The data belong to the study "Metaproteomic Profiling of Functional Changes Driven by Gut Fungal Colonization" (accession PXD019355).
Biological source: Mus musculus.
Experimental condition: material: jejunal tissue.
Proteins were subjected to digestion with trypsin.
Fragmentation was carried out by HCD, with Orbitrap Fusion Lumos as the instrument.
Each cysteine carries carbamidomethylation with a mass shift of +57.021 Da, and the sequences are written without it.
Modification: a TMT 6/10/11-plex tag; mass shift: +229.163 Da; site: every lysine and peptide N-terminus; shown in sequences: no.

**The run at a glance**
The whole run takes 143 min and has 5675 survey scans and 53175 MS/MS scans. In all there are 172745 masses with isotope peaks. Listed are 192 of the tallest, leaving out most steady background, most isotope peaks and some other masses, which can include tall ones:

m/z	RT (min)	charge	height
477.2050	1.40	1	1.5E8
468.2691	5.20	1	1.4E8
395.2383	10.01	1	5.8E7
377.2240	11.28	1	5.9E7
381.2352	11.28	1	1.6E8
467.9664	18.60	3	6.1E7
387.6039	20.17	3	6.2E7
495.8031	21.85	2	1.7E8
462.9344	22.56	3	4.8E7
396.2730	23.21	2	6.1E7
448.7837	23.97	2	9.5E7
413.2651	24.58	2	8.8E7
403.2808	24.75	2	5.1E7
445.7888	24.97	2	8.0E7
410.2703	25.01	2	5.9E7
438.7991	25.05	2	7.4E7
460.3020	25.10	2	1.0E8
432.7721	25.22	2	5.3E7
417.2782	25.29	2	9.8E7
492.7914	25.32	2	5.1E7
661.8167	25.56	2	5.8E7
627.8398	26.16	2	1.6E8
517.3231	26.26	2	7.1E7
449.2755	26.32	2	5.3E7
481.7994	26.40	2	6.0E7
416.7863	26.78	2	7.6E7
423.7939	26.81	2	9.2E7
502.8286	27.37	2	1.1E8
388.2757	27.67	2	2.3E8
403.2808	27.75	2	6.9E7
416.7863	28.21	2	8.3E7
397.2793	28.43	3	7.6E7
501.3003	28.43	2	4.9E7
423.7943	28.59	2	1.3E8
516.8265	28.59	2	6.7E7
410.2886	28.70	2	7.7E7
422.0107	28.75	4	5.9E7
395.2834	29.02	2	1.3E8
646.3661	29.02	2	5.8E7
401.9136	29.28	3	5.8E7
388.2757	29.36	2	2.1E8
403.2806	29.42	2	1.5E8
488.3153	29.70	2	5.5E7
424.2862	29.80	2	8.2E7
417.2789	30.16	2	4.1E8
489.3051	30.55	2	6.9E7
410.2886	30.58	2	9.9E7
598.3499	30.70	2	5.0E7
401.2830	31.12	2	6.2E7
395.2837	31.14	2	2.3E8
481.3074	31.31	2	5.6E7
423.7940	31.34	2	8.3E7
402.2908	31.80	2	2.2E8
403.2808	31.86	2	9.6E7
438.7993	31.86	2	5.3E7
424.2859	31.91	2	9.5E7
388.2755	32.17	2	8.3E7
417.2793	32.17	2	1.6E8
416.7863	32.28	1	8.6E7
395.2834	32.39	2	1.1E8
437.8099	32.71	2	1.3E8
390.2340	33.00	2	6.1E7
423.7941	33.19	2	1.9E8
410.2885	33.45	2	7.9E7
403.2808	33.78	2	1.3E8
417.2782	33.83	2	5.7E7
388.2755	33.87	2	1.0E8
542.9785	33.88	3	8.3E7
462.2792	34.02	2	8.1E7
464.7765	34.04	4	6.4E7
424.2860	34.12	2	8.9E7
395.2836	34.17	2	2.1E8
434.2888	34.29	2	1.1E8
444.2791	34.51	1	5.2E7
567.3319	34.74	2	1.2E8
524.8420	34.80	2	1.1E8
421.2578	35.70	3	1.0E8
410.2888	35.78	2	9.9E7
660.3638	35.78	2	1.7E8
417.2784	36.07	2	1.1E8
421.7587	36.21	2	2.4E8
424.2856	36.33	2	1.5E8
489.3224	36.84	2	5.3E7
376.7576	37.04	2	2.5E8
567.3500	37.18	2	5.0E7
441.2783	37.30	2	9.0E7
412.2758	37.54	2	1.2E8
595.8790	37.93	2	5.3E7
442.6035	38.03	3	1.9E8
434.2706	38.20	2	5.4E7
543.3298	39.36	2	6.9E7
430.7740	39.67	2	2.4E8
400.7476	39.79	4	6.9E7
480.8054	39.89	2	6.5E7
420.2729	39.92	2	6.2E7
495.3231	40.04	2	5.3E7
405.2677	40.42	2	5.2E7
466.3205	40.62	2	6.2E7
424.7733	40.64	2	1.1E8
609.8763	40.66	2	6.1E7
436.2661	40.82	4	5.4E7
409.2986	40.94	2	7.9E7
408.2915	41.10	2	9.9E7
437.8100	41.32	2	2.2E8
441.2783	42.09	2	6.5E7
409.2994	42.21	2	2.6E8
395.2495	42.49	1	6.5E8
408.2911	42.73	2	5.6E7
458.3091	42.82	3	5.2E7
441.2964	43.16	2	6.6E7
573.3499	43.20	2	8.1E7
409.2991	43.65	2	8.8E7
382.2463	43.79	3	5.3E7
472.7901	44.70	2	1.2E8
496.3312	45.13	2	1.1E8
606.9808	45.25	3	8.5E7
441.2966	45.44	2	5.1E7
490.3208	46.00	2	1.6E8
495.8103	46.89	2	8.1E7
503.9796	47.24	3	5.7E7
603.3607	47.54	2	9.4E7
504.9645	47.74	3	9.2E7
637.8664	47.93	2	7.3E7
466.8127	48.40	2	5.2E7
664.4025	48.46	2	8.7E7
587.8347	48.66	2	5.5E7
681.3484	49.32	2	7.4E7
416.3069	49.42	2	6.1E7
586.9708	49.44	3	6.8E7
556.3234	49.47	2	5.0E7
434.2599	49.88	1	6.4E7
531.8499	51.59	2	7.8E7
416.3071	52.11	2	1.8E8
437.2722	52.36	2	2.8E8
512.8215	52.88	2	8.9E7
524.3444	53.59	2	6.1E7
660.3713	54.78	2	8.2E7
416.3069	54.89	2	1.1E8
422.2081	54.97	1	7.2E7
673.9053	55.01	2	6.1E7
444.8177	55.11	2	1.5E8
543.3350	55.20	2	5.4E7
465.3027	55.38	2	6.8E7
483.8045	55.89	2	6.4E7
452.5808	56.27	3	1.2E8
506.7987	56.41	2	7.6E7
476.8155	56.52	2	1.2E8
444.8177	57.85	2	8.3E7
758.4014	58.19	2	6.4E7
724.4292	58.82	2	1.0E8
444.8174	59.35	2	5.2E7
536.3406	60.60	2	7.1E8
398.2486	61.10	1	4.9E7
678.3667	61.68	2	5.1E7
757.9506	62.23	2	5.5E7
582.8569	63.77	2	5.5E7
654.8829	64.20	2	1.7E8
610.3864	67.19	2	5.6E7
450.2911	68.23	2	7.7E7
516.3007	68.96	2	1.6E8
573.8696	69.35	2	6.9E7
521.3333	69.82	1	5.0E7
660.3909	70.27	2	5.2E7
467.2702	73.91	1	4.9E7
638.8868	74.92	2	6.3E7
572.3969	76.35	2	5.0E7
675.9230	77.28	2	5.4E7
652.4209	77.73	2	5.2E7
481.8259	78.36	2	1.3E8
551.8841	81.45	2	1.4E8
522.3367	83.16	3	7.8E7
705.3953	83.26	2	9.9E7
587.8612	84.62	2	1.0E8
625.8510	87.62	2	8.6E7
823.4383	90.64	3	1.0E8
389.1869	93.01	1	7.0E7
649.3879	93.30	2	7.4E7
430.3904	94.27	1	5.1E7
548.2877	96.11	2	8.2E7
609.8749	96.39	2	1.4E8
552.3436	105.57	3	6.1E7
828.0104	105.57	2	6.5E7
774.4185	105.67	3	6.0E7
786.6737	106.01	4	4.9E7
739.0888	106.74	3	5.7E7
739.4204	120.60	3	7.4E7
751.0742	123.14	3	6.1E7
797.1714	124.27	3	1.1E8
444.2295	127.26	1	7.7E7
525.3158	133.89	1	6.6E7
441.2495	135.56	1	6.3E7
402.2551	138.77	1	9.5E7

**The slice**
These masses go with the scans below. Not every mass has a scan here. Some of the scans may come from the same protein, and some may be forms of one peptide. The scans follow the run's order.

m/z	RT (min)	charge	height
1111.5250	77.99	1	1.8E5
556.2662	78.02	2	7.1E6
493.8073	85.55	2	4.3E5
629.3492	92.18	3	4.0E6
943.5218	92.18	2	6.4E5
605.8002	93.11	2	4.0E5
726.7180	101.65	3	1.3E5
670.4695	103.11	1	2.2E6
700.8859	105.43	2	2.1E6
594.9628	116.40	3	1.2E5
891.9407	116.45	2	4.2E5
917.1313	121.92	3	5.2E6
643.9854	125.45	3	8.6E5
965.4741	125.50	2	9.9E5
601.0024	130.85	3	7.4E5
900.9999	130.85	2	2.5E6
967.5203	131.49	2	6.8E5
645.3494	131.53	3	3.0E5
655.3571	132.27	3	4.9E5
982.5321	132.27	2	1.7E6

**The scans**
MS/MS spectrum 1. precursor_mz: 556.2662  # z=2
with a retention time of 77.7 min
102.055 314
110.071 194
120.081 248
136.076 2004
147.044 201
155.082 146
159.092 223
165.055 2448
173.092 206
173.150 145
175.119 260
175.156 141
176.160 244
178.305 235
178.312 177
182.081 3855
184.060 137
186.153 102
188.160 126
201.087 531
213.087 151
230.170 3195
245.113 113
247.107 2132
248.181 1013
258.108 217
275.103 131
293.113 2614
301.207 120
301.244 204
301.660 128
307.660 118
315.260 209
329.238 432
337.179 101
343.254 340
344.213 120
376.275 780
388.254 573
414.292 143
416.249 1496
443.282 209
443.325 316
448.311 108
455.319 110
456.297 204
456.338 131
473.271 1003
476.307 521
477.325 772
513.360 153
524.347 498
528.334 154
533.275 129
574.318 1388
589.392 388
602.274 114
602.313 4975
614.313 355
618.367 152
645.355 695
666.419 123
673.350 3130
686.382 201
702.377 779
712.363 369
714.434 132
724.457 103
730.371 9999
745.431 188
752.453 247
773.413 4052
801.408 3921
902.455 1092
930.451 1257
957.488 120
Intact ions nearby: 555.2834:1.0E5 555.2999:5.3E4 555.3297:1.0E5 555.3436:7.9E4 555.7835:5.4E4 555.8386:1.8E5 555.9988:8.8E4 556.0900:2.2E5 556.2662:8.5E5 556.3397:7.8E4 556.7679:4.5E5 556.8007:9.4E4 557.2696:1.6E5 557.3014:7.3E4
Top hit: WGEAGAEY - confident
Fragment assignments: 102.055 imm. E, 136.076 imm. Y, 159.092 imm. W, 173.092 EA-CO internal, 182.081 y1, 201.087 EA internal, 230.170 tag ion, 258.108 GEA internal, 293.113 y2-H2O, 388.254 a1, 416.249 b1, 473.271 b2, 574.318 a3, 602.313 b3, 645.355 a4, 673.350 b4, 702.377 a5, 712.363 b5-H2O, 730.371 b5, 773.413 a6, 801.408 b6, 902.455 a7, 930.451 b7

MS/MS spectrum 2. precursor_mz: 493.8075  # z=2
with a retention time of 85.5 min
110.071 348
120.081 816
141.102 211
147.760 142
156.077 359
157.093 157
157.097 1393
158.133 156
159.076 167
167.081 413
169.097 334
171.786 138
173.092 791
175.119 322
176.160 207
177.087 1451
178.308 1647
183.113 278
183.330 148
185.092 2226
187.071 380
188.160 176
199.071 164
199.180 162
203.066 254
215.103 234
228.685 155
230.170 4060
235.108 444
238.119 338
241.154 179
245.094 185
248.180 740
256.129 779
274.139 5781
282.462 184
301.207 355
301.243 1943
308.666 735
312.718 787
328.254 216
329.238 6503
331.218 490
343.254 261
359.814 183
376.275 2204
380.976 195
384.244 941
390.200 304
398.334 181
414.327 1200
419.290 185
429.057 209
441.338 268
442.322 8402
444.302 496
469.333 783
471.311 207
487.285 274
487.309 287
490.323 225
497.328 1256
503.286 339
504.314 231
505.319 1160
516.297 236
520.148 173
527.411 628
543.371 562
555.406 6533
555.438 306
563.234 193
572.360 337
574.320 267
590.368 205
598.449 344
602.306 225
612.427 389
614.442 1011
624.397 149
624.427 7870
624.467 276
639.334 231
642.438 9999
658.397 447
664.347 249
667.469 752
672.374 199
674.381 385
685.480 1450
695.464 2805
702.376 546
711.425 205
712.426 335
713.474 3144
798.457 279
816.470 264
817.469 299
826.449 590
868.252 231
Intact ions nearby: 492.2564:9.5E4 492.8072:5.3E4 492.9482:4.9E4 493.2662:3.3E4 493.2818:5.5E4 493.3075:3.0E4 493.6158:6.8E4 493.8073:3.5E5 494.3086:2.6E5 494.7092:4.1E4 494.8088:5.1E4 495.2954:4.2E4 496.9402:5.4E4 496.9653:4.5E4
Top hit: VIISAPSA - confident
Fragment assignments: 141.102 AP-CO internal, 157.097 PS-CO internal, 159.076 y2-H2O, 167.081 PS-H2O internal, 169.097 AP internal, 177.087 y2, 185.092 PS internal, 230.170 tag ion, 256.129 y3-H2O, 274.139 y3, 301.243 a1, 329.238 b1, 414.327 a2, 442.322 b2, 527.411 a3, 555.406 b3, 614.442 a4, 624.427 b4-H2O, 642.438 b4, 685.480 a5, 695.464 b5-H2O, 713.474 b5

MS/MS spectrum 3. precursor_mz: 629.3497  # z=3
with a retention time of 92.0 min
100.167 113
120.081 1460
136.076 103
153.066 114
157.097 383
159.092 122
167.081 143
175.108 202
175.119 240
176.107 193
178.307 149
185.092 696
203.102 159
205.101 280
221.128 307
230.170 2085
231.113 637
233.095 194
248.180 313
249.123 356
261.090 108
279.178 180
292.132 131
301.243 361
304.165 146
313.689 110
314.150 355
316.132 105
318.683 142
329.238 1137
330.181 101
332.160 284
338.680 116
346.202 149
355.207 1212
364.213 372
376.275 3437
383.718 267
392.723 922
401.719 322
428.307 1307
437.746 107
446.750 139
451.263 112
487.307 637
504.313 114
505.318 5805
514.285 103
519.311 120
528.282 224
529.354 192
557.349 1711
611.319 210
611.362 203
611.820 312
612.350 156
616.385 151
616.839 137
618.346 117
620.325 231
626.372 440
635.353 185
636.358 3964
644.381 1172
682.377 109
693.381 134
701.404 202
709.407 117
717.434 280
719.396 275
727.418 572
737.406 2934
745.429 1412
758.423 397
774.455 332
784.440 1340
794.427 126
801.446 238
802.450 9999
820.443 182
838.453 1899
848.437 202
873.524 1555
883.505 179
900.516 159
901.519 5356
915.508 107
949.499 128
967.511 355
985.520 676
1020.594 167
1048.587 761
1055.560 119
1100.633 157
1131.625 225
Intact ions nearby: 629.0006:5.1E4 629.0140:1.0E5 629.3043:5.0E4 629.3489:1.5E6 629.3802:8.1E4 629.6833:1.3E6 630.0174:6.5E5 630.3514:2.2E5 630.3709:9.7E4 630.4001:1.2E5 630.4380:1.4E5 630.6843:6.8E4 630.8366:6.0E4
Top hit: VVESTGVFTTMEK - confident
Fragment assignments: 120.081 imm. F, 157.097 GV internal, 175.108 TT-CO internal, 185.092 TT-H2O internal, 203.102 TT internal, 205.101 TM-CO internal, 221.128 FT-CO internal, 230.170 tag ion, 231.113 FT-H2O internal, 233.095 TM internal, 249.123 FT internal, 261.090 ME internal, 301.243 a1, 304.165 GVF internal, 318.683 y3^2+, 329.238 b1, 376.275 y1, 428.307 b2, 487.307 y2-H2O, 505.318 y2, 529.354 a3, 557.349 b3, 616.385 a4, 618.346 y3-H2O, 626.372 b4-H2O, 636.358 y3, 644.381 b4, 717.434 a5, 719.396 y4-H2O, 727.418 b5-H2O, 737.406 y4, 745.429 b5, 774.455 a6, 784.440 b6-H2O, 802.450 b6, 820.443 y5-H2O, 838.453 y5, 873.524 a7, 883.505 b7-H2O, 901.519 b7, 967.511 y6-H2O, 985.520 y6, 1020.594 a8, 1048.587 b8, 1131.625 b9-H2O

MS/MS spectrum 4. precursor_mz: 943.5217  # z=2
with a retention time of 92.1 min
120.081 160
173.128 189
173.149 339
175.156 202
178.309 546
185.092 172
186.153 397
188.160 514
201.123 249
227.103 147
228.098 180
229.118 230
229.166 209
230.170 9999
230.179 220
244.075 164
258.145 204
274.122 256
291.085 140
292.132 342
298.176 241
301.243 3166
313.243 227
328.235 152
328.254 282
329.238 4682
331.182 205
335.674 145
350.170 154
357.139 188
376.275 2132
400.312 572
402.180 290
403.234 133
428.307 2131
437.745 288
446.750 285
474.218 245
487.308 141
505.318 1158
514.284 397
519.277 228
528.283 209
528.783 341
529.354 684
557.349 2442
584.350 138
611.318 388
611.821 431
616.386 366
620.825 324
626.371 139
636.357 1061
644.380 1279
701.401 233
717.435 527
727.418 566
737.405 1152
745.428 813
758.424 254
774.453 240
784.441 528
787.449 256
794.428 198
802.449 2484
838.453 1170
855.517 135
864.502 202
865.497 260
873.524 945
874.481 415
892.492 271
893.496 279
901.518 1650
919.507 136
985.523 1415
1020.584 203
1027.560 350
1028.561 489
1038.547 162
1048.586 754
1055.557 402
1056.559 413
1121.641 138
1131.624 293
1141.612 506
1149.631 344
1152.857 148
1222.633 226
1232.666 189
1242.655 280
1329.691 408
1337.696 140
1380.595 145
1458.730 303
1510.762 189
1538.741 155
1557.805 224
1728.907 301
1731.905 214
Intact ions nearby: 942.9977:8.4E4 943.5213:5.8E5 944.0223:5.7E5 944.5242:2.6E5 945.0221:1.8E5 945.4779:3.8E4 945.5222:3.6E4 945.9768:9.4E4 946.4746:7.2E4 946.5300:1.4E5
Same neutral mass as scan 3, at another charge and at about the same time. Recurring here: scan 3's b7, b8, y1, y2, y3, y4, y5 and y6.
Top hit: VVESTGVFTTMEK - confident
Fragment assignments: 120.081 imm. F, 201.123 VE-CO internal, 229.118 VE internal, 230.170 tag ion, 258.145 TGV internal, 301.243 a1, 329.238 b1, 350.170 FTT internal, 376.275 y1, 400.312 a2, 428.307 b2, 487.308 y2-H2O, 505.318 y2, 529.354 a3, 557.349 b3, 616.386 a4, 626.371 b4-H2O, 636.357 y3, 644.380 b4, 717.435 a5, 727.418 b5-H2O, 737.405 y4, 745.428 b5, 774.453 a6, 784.441 b6-H2O, 802.449 b6, 838.453 y5, 873.524 a7, 901.518 b7, 985.523 y6, 1048.586 b8, 1121.641 a9, 1131.624 b9-H2O, 1141.612 y8, 1149.631 b9, 1232.666 b10-H2O, 1242.655 y9, 1329.691 y10, 1458.730 y11, 1510.762 b12, 1557.805 y12

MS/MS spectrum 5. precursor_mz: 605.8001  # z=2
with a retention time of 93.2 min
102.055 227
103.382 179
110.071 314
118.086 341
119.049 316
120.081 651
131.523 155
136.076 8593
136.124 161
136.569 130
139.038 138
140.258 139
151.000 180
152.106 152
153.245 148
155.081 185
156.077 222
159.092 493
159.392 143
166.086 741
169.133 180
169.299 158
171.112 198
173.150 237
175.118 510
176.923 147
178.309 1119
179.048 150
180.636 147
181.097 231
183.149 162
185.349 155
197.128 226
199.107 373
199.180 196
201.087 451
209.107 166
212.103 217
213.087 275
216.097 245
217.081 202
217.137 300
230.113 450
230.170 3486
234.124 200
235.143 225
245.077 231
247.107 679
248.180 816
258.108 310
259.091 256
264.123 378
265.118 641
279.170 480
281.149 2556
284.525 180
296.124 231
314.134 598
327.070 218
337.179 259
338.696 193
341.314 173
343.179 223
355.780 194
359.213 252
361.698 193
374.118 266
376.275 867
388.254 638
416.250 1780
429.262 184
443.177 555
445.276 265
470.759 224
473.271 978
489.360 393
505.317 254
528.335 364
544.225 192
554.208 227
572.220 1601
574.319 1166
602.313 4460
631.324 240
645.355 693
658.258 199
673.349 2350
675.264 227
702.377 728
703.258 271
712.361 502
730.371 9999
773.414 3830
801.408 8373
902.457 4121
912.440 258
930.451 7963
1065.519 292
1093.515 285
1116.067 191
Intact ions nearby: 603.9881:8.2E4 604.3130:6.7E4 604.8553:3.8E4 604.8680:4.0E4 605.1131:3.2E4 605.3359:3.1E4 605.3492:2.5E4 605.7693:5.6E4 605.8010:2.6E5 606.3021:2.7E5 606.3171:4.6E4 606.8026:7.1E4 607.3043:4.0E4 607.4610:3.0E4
Relative to scan 1, the neutral mass is about 99.07 Da heavier. The peaks in common include scan 1's b1, b2, b3, b4, b5, b6 and b7. Shifted by that mass: that scan's y1 to 281.149 (y2 here).
Top hit: WGEAGAEYV - confident
Fragment assignments: 102.055 imm. E, 118.086 y1, 136.076 imm. Y, 159.092 imm. W, 201.087 EA internal, 230.170 tag ion, 258.108 GEA internal, 281.149 y2, 388.254 a1, 416.250 b1, 445.276 a2, 473.271 b2, 574.319 a3, 602.313 b3, 645.355 a4, 673.349 b4, 702.377 a5, 712.361 b5-H2O, 730.371 b5, 773.414 a6, 801.408 b6, 902.457 a7, 912.440 b7-H2O, 930.451 b7, 1065.519 a8, 1093.515 b8

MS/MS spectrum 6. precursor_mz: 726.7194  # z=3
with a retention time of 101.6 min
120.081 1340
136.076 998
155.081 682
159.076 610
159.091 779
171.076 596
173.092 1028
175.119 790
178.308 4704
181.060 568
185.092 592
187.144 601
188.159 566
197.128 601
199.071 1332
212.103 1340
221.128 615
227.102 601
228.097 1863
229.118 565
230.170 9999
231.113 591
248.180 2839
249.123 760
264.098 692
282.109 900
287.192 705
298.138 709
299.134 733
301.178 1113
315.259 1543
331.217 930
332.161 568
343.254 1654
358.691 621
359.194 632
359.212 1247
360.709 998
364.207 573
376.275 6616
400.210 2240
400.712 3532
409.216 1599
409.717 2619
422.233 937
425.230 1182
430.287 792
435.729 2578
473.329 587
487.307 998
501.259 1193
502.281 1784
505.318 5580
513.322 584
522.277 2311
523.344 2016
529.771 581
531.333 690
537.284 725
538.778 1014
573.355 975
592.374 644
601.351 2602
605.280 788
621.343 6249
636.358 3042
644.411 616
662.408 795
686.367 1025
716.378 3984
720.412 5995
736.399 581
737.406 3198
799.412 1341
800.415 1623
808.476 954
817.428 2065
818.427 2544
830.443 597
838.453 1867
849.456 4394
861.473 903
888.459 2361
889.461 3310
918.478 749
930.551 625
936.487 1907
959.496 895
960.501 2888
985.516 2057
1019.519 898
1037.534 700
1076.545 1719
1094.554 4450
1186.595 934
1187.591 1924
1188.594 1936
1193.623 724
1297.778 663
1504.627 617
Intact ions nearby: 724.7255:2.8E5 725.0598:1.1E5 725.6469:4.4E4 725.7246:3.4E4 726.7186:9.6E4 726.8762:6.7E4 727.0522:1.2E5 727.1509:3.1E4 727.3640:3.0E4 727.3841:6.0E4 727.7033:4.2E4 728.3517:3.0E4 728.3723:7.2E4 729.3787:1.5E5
Relative to scan 4, the neutral mass is about 292.11 Da heavier. Recurring here: scan 4's y1, y2, y3, y4, y5 and y6. Shifted by that mass: that scan's b1 to 621.343 (b3 here), b2 to 720.412 (b4 here), b3 to 849.456 (b5 here), b4 to 936.487 (b6 here), b5 to 1037.534 (b7 here).
Top hit: EYVVESTGVFTTMEK - confident
Fragment assignments: 120.081 imm. F, 136.076 imm. Y, 230.170 tag ion, 331.217 a1, 359.212 b1, 376.275 y1, 487.307 y2-H2O, 505.318 y2, 522.277 b2, 621.343 b3, 636.358 y3, 720.412 b4, 737.406 y4, 838.453 y5, 849.456 b5, 918.478 b6-H2O, 936.487 b6, 985.516 y6, 1019.519 b7-H2O, 1037.534 b7, 1076.545 b8-H2O, 1094.554 b8, 1193.623 b9

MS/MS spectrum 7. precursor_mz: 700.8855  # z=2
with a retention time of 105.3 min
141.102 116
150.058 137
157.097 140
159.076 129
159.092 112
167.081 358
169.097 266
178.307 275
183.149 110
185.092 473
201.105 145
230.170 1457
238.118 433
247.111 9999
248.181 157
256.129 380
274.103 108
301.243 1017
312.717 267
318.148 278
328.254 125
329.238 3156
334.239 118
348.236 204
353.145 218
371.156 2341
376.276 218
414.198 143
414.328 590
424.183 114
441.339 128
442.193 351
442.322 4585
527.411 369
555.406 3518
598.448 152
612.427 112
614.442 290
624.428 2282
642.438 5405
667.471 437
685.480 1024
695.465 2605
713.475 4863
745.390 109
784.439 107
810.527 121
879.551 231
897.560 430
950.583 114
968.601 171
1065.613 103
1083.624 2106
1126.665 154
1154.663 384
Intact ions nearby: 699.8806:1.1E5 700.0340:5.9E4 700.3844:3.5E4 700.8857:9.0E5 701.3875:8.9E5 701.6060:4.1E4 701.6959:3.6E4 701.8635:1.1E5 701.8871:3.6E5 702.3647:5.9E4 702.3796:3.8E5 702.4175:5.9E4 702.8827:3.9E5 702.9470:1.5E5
Against scan 2, this peptide measures about 414.16 Da heavier. Shared peaks include scan 2's b1, b2, b3, b4 and b5.
Top hit: VIISAPSADAPM - confident
Fragment assignments: 141.102 AP-CO internal, 150.058 y1, 157.097 PS-CO internal, 159.076 SA internal, 167.081 PS-H2O internal, 169.097 AP internal, 185.092 PS internal, 230.170 tag ion, 238.118 SAP-H2O internal, 247.111 y2, 256.129 SAP internal, 274.103 SAD internal, 301.243 a1, 318.148 y3, 329.238 b1, 371.156 PSAD internal, 414.328 a2, 442.193 PSADA internal, 442.322 b2, 527.411 a3, 555.406 b3, 614.442 a4, 624.428 b4-H2O, 642.438 b4, 685.480 a5, 695.465 b5-H2O, 713.475 b5, 810.527 b6, 879.551 b7-H2O, 897.560 b7, 950.583 b8-H2O, 968.601 b8, 1065.613 b9-H2O, 1083.624 b9, 1126.665 a10, 1154.663 b10

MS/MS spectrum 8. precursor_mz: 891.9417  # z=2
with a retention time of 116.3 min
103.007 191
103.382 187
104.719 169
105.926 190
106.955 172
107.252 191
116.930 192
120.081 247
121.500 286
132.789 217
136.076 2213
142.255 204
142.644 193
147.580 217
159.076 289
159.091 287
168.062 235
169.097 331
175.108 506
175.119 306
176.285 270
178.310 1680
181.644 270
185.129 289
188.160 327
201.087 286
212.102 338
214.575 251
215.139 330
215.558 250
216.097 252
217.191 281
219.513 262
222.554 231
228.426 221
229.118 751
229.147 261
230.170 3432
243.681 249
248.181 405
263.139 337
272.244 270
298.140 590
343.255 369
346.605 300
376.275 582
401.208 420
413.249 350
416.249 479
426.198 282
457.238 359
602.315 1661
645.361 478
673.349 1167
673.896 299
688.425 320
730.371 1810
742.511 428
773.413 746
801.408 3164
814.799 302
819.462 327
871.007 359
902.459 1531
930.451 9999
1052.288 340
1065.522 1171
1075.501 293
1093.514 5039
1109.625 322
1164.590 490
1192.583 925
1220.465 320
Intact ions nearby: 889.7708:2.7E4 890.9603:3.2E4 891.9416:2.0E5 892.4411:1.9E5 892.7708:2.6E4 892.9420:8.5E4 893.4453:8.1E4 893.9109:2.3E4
Relative to scan 5, the neutral mass is about 572.28 Da heavier. Recurring here: that scan's b1, b3, b4, b5, b6, b7 and b8.
Top hit: WGEAGAEYVVESTGV - confident
Fragment assignments: 136.076 imm. Y, 159.076 TG internal, 159.091 imm. W, 175.108 y2, 201.087 EA internal, 229.118 VE internal, 230.170 tag ion, 263.139 YV internal, 416.249 b1, 602.315 b3, 673.349 b4, 730.371 b5, 773.413 a6, 801.408 b6, 902.459 a7, 930.451 b7, 1065.522 a8, 1075.501 b8-H2O, 1093.514 b8, 1164.590 a9, 1192.583 b9

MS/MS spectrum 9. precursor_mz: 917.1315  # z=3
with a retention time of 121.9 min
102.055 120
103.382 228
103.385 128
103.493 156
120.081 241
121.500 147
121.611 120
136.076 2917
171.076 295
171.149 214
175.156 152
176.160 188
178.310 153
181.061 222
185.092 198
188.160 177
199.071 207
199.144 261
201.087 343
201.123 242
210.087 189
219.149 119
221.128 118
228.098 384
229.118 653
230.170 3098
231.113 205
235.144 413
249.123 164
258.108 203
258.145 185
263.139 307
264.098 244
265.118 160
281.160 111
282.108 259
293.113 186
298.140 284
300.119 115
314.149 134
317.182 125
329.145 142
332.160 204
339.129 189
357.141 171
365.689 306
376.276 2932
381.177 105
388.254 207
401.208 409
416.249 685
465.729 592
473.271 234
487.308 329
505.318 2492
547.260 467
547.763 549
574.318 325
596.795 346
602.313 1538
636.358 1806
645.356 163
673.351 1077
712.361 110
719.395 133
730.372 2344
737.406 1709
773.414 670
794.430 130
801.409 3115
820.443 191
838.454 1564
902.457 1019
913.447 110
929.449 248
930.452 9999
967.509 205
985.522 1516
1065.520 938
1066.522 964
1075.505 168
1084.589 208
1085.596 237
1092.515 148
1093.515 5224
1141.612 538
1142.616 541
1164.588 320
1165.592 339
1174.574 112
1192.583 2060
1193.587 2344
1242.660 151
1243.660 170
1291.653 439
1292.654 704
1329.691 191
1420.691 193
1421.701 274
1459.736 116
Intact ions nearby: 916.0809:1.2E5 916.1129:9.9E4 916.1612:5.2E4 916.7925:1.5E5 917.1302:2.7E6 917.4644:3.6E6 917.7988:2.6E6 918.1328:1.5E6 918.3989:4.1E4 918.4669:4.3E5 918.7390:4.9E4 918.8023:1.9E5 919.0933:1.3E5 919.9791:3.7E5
Against scan 6, this peptide measures about 571.24 Da heavier. The peaks in common include that scan's y1, y2, y3, y4, y5 and y6. Shifted by that mass: scan 6's b1 to 930.452 (b7 here), b2 to 1093.515 (b8 here), b3 to 1192.583 (b9 here), b4 to 1291.653 (b10 here), b5 to 1420.691 (b11 here).
Top hit: WGEAGAEYVVESTGVFTTMEK - confident
Fragment assignments: 102.055 imm. E, 120.081 imm. F, 136.076 imm. Y, 171.149 VV-CO internal, 199.144 VV internal, 201.087 EA internal, 201.123 VE-CO internal, 221.128 FT-CO internal, 229.118 VE internal, 230.170 tag ion, 231.113 FT-H2O internal, 235.144 YV-CO internal, 249.123 FT internal, 258.108 GEA internal, 258.145 TGV internal, 263.139 YV internal, 265.118 EY-CO internal, 293.113 EY internal, 329.145 EAGA internal, 376.276 y1, 388.254 a1, 416.249 b1, 473.271 b2, 487.308 y2-H2O, 505.318 y2, 574.318 a3, 602.313 b3, 636.358 y3, 645.356 a4, 673.351 b4, 712.361 b5-H2O, 719.395 y4-H2O, 730.372 b5, 737.406 y4, 773.414 a6, 801.409 b6, 820.443 y5-H2O, 838.454 y5, 902.457 a7, 930.452 b7, 967.509 y6-H2O, 985.522 y6, 1065.520 a8, 1066.522 a8 isotope, 1075.505 b8-H2O, 1084.589 y7, 1085.596 y7 isotope, 1093.515 b8, 1141.612 y8, 1142.616 y8 isotope, 1164.588 a9, 1165.592 a9 isotope, 1174.574 b9-H2O, 1192.583 b9, 1193.587 b9 isotope, 1242.660 y9, 1243.660 y9 isotope, 1291.653 b10, 1329.691 y10, 1420.691 b11, 1421.701 b11 isotope

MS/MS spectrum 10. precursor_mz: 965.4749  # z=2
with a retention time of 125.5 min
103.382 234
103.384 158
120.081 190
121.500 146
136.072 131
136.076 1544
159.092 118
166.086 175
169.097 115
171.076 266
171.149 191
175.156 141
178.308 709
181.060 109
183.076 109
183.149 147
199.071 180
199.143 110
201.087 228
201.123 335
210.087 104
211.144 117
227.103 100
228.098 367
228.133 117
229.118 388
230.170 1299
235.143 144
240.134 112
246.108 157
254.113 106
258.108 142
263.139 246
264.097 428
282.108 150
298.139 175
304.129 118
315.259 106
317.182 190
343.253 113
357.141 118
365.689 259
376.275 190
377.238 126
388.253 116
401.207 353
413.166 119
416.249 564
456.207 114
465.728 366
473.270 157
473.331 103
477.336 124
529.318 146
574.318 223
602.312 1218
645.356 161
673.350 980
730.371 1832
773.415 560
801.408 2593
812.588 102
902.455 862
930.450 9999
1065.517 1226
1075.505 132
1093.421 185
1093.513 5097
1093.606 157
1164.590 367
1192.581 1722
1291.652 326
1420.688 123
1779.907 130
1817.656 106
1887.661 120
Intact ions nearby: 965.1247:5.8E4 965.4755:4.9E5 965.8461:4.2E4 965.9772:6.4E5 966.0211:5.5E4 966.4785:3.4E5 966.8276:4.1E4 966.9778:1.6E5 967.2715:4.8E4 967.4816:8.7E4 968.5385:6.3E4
Relative to scan 8, this peptide measures about 147.07 Da heavier. Recurring here: that scan's b1, b3, b4, b5, b6, b7, b8 and b9.
Top hit: WGEAGAEYVVESTGVF - confident
Fragment assignments: 120.081 imm. F, 136.076 imm. Y, 159.092 imm. W, 166.086 y1, 171.149 VV-CO internal, 183.076 EA-H2O internal, 199.143 VV internal, 201.087 EA internal, 201.123 VE-CO internal, 228.098 STG-H2O internal, 229.118 VE internal, 230.170 tag ion, 235.143 YV-CO internal, 246.108 STG internal, 258.108 GEA internal, 263.139 YV internal, 388.253 a1, 416.249 b1, 473.270 b2, 574.318 a3, 602.312 b3, 645.356 a4, 673.350 b4, 730.371 b5, 773.415 a6, 801.408 b6, 902.455 a7, 930.450 b7, 1065.517 a8, 1075.505 b8-H2O, 1093.513 b8, 1164.590 a9, 1192.581 b9, 1291.652 b10, 1420.688 b11

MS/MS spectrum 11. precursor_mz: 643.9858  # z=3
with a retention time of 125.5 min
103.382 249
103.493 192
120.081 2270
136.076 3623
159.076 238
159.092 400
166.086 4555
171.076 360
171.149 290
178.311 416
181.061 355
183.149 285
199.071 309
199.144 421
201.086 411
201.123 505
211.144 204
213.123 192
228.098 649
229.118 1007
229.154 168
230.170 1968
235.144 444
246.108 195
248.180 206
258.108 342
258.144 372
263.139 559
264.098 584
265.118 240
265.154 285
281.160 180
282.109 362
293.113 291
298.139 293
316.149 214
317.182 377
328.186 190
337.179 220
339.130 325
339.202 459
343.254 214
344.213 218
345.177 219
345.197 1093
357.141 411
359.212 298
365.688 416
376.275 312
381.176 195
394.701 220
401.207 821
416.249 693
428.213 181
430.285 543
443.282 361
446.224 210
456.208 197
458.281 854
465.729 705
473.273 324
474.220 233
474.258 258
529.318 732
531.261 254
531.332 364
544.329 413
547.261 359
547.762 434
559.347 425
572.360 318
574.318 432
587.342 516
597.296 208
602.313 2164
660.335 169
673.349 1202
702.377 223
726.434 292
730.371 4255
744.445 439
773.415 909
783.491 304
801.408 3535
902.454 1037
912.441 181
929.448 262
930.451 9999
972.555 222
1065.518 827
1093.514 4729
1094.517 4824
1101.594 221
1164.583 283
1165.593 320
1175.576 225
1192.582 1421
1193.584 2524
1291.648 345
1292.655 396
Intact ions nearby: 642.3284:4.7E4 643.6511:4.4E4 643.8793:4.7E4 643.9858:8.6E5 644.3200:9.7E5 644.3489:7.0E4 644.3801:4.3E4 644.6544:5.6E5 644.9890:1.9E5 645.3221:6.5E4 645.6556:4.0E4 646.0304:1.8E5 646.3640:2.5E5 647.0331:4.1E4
The same neutral mass as scan 10, in a different charge state and at about the same time. Shared peaks include that scan's b4, b5, b6, b7, b8, b9, b10 and y1.
Top hit: WGEAGAEYVVESTGVF - confident
Fragment assignments: 120.081 imm. F, 136.076 imm. Y, 159.076 TG internal, 159.092 imm. W, 166.086 y1, 171.149 VV-CO internal, 199.144 VV internal, 201.086 EA internal, 201.123 VE-CO internal, 228.098 STG-H2O internal, 229.118 VE internal, 230.170 tag ion, 235.144 YV-CO internal, 246.108 STG internal, 258.108 GEA internal, 258.144 TGV internal, 263.139 YV internal, 265.118 EY-CO internal, 265.154 y2, 293.113 EY internal, 298.139 VES-H2O internal, 316.149 VES internal, 328.186 VVE internal, 345.177 STGV internal, 416.249 b1, 473.273 b2, 574.318 a3, 602.313 b3, 673.349 b4, 702.377 a5, 730.371 b5, 773.415 a6, 801.408 b6, 902.454 a7, 912.441 b7-H2O, 930.451 b7, 1065.518 a8, 1093.514 b8, 1094.517 b8 isotope, 1164.583 a9, 1165.593 a9 isotope, 1192.582 b9, 1291.648 b10, 1292.655 b10 isotope

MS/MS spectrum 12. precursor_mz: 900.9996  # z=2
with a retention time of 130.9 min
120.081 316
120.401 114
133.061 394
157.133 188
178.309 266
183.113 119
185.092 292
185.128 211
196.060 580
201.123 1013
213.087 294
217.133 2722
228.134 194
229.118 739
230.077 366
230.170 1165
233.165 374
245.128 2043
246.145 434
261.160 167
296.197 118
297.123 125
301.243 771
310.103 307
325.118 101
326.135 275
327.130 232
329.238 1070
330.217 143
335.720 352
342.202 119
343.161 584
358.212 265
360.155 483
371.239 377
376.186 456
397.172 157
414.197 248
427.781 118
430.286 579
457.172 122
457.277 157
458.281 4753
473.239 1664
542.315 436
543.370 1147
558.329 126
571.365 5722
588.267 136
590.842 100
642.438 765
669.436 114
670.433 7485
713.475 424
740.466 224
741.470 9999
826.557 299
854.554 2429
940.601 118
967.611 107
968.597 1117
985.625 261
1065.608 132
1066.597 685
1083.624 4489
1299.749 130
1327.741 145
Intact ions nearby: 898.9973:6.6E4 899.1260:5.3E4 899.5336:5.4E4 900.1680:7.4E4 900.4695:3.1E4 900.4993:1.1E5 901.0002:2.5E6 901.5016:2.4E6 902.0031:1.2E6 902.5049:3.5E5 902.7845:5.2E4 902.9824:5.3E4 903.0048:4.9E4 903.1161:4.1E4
Top hit: VEIVAINDPFIDLN - confident
Fragment assignments: 120.081 imm. F, 133.061 y1, 157.133 AI-CO internal, 185.092 DP-CO internal, 185.128 AI internal, 213.087 DP internal, 217.133 PF-CO internal, 228.134 y2-H2O, 229.118 y2-NH3, 230.077 ND internal, 230.170 tag ion, 233.165 FI-CO internal, 245.128 PF internal, 246.145 y2, 261.160 FI internal, 301.243 a1, 327.130 NDP internal, 329.238 b1, 342.202 EIV internal, 343.161 y3-H2O, 358.212 PFI internal, 360.155 DPF internal, 376.186 FID internal, 414.197 AIND internal, 430.286 a2, 458.281 b2, 473.239 DPFI internal, 543.370 a3, 571.365 b3, 642.438 a4, 670.433 b4, 713.475 a5, 741.470 b5, 826.557 a6, 854.554 b6, 940.601 a7, 968.597 b7, 1065.608 b8-H2O, 1066.597 b8-NH3, 1083.624 b8, 1299.749 a10, 1327.741 b10

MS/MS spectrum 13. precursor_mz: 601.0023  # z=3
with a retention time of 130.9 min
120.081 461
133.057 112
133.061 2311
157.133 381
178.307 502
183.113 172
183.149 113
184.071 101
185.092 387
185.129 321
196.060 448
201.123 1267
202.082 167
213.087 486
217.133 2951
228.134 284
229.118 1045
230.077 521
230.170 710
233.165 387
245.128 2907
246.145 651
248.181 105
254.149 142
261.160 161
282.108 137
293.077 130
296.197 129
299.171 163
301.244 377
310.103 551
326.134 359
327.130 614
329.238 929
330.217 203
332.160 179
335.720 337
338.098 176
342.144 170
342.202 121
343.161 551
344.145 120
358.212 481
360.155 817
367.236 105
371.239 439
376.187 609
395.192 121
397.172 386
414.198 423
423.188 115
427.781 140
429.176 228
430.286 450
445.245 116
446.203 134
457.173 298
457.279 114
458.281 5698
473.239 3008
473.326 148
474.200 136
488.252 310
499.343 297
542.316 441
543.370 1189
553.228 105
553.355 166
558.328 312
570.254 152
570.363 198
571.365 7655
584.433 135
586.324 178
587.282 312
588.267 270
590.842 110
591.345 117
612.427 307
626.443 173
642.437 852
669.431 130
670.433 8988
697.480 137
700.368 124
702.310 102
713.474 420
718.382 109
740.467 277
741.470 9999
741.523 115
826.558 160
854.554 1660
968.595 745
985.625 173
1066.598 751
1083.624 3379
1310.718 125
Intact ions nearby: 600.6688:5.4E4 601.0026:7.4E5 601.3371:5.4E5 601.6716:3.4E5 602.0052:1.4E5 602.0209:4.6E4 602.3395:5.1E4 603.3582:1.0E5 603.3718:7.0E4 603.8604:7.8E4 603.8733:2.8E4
Same neutral mass as scan 12, at another charge and at about the same time. The peaks in common include that scan's b3, b4, b5, b6, b7, b8, y1 and y2.
Top hit: VEIVAINDPFIDLN - confident
Fragment assignments: 120.081 imm. F, 133.061 y1, 157.133 AI-CO internal, 185.092 DP-CO internal, 185.129 AI internal, 202.082 ND-CO internal, 213.087 DP internal, 217.133 PF-CO internal, 228.134 y2-H2O, 229.118 y2-NH3, 230.077 ND internal, 230.170 tag ion, 233.165 FI-CO internal, 245.128 PF internal, 246.145 y2, 261.160 FI internal, 299.171 AIN internal, 301.244 a1, 327.130 NDP internal, 329.238 b1, 342.202 EIV internal, 343.161 y3-H2O, 344.145 y3-NH3, 358.212 PFI internal, 360.155 DPF internal, 376.187 FID internal, 414.198 AIND internal, 430.286 a2, 458.281 b2, 473.239 DPFI internal, 474.200 NDPF internal, 543.370 a3, 553.355 b3-H2O, 571.365 b3, 586.324 PFIDL internal, 642.437 a4, 670.433 b4, 700.368 y6-H2O, 713.474 a5, 718.382 y6, 741.470 b5, 826.558 a6, 854.554 b6, 968.595 b7, 1066.598 b8-NH3, 1083.624 b8, 1310.718 b10-NH3

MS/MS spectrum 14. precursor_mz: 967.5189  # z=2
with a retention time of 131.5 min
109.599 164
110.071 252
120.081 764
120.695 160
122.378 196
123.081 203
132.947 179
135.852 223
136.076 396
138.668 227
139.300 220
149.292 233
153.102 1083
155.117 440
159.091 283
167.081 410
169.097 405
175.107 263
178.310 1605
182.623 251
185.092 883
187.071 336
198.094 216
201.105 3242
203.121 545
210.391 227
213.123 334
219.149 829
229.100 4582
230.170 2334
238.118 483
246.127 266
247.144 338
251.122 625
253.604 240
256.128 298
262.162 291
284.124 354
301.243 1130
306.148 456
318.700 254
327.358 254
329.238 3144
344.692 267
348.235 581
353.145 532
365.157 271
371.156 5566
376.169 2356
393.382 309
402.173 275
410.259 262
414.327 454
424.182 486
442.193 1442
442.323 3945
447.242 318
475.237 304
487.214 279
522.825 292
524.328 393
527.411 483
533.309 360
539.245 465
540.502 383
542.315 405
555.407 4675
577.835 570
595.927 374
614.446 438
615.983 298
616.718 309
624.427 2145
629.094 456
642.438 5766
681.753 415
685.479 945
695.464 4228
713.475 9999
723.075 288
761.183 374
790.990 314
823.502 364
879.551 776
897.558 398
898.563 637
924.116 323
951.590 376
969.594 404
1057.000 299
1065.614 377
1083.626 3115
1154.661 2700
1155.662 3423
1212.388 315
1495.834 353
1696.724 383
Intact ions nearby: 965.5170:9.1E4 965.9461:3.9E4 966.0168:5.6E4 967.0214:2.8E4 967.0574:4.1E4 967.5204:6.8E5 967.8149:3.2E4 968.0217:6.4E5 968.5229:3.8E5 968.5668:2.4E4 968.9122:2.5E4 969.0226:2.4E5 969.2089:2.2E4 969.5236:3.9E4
Relative to scan 7, the neutral mass is about 533.27 Da heavier. The peaks in common include that scan's b1, b2, b3, b4, b5, b7, b9 and b10.
Top hit: VIISAPSADAPMFVMGV - confident
Fragment assignments: 120.081 imm. F, 167.081 PS-H2O internal, 169.097 AP internal, 175.107 y2, 185.092 PS internal, 187.071 AD internal, 201.105 PM-CO internal, 219.149 FV-CO internal, 229.100 PM internal, 230.170 tag ion, 238.118 SAP-H2O internal, 247.144 FV internal, 256.128 SAP internal, 284.124 DAP internal, 301.243 a1, 306.148 y3, 329.238 b1, 371.156 PSAD internal, 376.169 PMF internal, 414.327 a2, 442.193 PSADA internal, 442.323 b2, 475.237 PMFV internal, 527.411 a3, 539.245 PSADAP internal, 555.407 b3, 614.446 a4, 624.427 b4-H2O, 642.438 b4, 685.479 a5, 695.464 b5-H2O, 713.475 b5, 879.551 b7-H2O, 897.558 b7, 1065.614 b9-H2O, 1083.626 b9, 1154.661 b10, 1155.662 b10 isotope

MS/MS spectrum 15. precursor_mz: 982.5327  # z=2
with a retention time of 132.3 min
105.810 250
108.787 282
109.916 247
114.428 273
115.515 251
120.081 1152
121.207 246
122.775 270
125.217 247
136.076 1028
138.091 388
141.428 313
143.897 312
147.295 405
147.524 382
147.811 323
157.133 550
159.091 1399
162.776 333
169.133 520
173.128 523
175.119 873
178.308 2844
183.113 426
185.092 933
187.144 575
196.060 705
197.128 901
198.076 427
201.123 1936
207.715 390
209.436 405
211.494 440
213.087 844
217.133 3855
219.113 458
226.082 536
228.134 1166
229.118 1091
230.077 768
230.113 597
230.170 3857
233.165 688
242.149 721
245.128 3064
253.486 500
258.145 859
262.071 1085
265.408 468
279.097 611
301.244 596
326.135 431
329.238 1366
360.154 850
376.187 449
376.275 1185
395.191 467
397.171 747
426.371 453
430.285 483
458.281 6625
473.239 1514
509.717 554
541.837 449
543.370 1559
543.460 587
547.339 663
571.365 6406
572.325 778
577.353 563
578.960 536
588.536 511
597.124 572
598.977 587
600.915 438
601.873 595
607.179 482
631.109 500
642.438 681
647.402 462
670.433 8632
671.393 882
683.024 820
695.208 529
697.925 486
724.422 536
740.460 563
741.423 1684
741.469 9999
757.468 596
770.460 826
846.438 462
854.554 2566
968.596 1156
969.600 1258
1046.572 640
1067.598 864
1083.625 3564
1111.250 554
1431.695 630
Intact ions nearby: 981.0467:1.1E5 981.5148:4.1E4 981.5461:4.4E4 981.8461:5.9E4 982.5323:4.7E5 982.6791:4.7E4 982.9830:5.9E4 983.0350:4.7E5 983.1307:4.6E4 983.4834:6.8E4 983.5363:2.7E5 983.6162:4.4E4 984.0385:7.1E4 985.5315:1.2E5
Against scan 13, the neutral mass is about 163.07 Da heavier. Shared peaks include that scan's b1, b2, b3, b4, b5, b6, b7 and b8.
Top hit: VEIVAINDPFIDLNY - confident
Fragment assignments: 120.081 imm. F, 136.076 imm. Y, 185.092 DP-CO internal, 201.123 ID-CO internal, 213.087 DP internal, 217.133 PF-CO internal, 228.134 IN internal, 229.118 ID internal, 230.077 ND internal, 230.170 tag ion, 245.128 PF internal, 279.097 y2-NH3, 301.244 a1, 329.238 b1, 360.154 DPF internal, 376.187 FID internal, 430.285 a2, 458.281 b2, 473.239 DPFI internal, 543.370 a3, 571.365 b3, 642.438 a4, 670.433 b4, 741.469 b5, 854.554 b6, 968.596 b7, 969.600 b7 isotope, 1083.625 b8

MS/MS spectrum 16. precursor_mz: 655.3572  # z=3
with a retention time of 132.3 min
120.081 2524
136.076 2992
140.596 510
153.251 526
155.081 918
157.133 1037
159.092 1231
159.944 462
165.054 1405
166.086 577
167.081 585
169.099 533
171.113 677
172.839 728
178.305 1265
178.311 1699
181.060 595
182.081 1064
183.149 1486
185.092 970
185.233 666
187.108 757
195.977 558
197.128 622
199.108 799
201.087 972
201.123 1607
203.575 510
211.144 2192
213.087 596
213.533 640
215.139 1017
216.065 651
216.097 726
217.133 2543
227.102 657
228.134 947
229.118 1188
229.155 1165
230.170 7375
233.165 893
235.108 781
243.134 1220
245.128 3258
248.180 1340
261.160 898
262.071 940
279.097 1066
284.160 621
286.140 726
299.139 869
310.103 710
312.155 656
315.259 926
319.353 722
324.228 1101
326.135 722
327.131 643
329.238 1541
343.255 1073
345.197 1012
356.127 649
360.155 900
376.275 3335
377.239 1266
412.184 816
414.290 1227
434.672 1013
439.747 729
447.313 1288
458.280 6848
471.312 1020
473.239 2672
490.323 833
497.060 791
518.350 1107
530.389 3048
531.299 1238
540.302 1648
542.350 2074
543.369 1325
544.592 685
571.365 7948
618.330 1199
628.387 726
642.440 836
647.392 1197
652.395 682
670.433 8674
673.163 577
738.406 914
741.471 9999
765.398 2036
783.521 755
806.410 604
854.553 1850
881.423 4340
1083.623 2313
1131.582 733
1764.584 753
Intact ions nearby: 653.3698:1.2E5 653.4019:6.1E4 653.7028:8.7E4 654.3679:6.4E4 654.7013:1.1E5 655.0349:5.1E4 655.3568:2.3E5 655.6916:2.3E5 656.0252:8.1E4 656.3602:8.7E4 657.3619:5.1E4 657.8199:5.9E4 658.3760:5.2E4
The same neutral mass as scan 15, in a different charge state and at about the same time. The peaks in common include scan 15's b1, b2, b3, b4, b5, b6 and b8.
Top hit: VEIVAINDPFIDLNY - confident
Fragment assignments: 120.081 imm. F, 136.076 imm. Y, 182.081 y1, 230.170 tag ion, 279.097 y2-NH3, 327.131 NDP internal, 329.238 b1, 360.155 DPF internal, 458.280 b2, 473.239 DPFI internal, 543.369 a3, 571.365 b3, 642.440 a4, 670.433 b4, 741.471 b5, 854.553 b6, 1083.623 b8

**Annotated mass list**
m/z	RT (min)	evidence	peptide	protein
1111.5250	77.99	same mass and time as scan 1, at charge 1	WGEAGAEY	Gapdh
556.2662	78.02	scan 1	WGEAGAEY	Gapdh
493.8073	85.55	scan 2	VIISAPSA	Gapdh
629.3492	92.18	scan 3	VVESTGVFTTMEK	Gapdh
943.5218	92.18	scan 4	VVESTGVFTTMEK	Gapdh
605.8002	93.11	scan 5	WGEAGAEYV	Gapdh
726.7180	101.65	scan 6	EYVVESTGVFTTMEK	Gapdh
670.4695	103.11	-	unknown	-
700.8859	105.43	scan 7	VIISAPSADAPM	Gapdh
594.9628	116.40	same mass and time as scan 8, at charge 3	WGEAGAEYVVESTGV	Gapdh
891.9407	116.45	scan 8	WGEAGAEYVVESTGV	Gapdh
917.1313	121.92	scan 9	WGEAGAEYVVESTGVFTTMEK	Gapdh
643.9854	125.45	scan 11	WGEAGAEYVVESTGVF	Gapdh
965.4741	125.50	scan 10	WGEAGAEYVVESTGVF	Gapdh
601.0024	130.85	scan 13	VEIVAINDPFIDLN	Gapdh
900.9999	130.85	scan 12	VEIVAINDPFIDLN	Gapdh
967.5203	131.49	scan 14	VIISAPSADAPMFVMGV	Gapdh
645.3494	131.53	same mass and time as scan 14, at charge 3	VIISAPSADAPMFVMGV	Gapdh
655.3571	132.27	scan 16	VEIVAINDPFIDLNY	Gapdh
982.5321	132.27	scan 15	VEIVAINDPFIDLNY	Gapdh

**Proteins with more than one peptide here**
- Scans 1, 2, 3, 4, 5, 6, 7, 8, 9, 10, 11, 12, 13, 14, 15 and 16: 12 peptides of Glyceraldehyde-3-phosphate dehydrogenase (Gapdh, P16858). These scans cover residues 26-40, 85-105 and 117-133 of its 333 residues.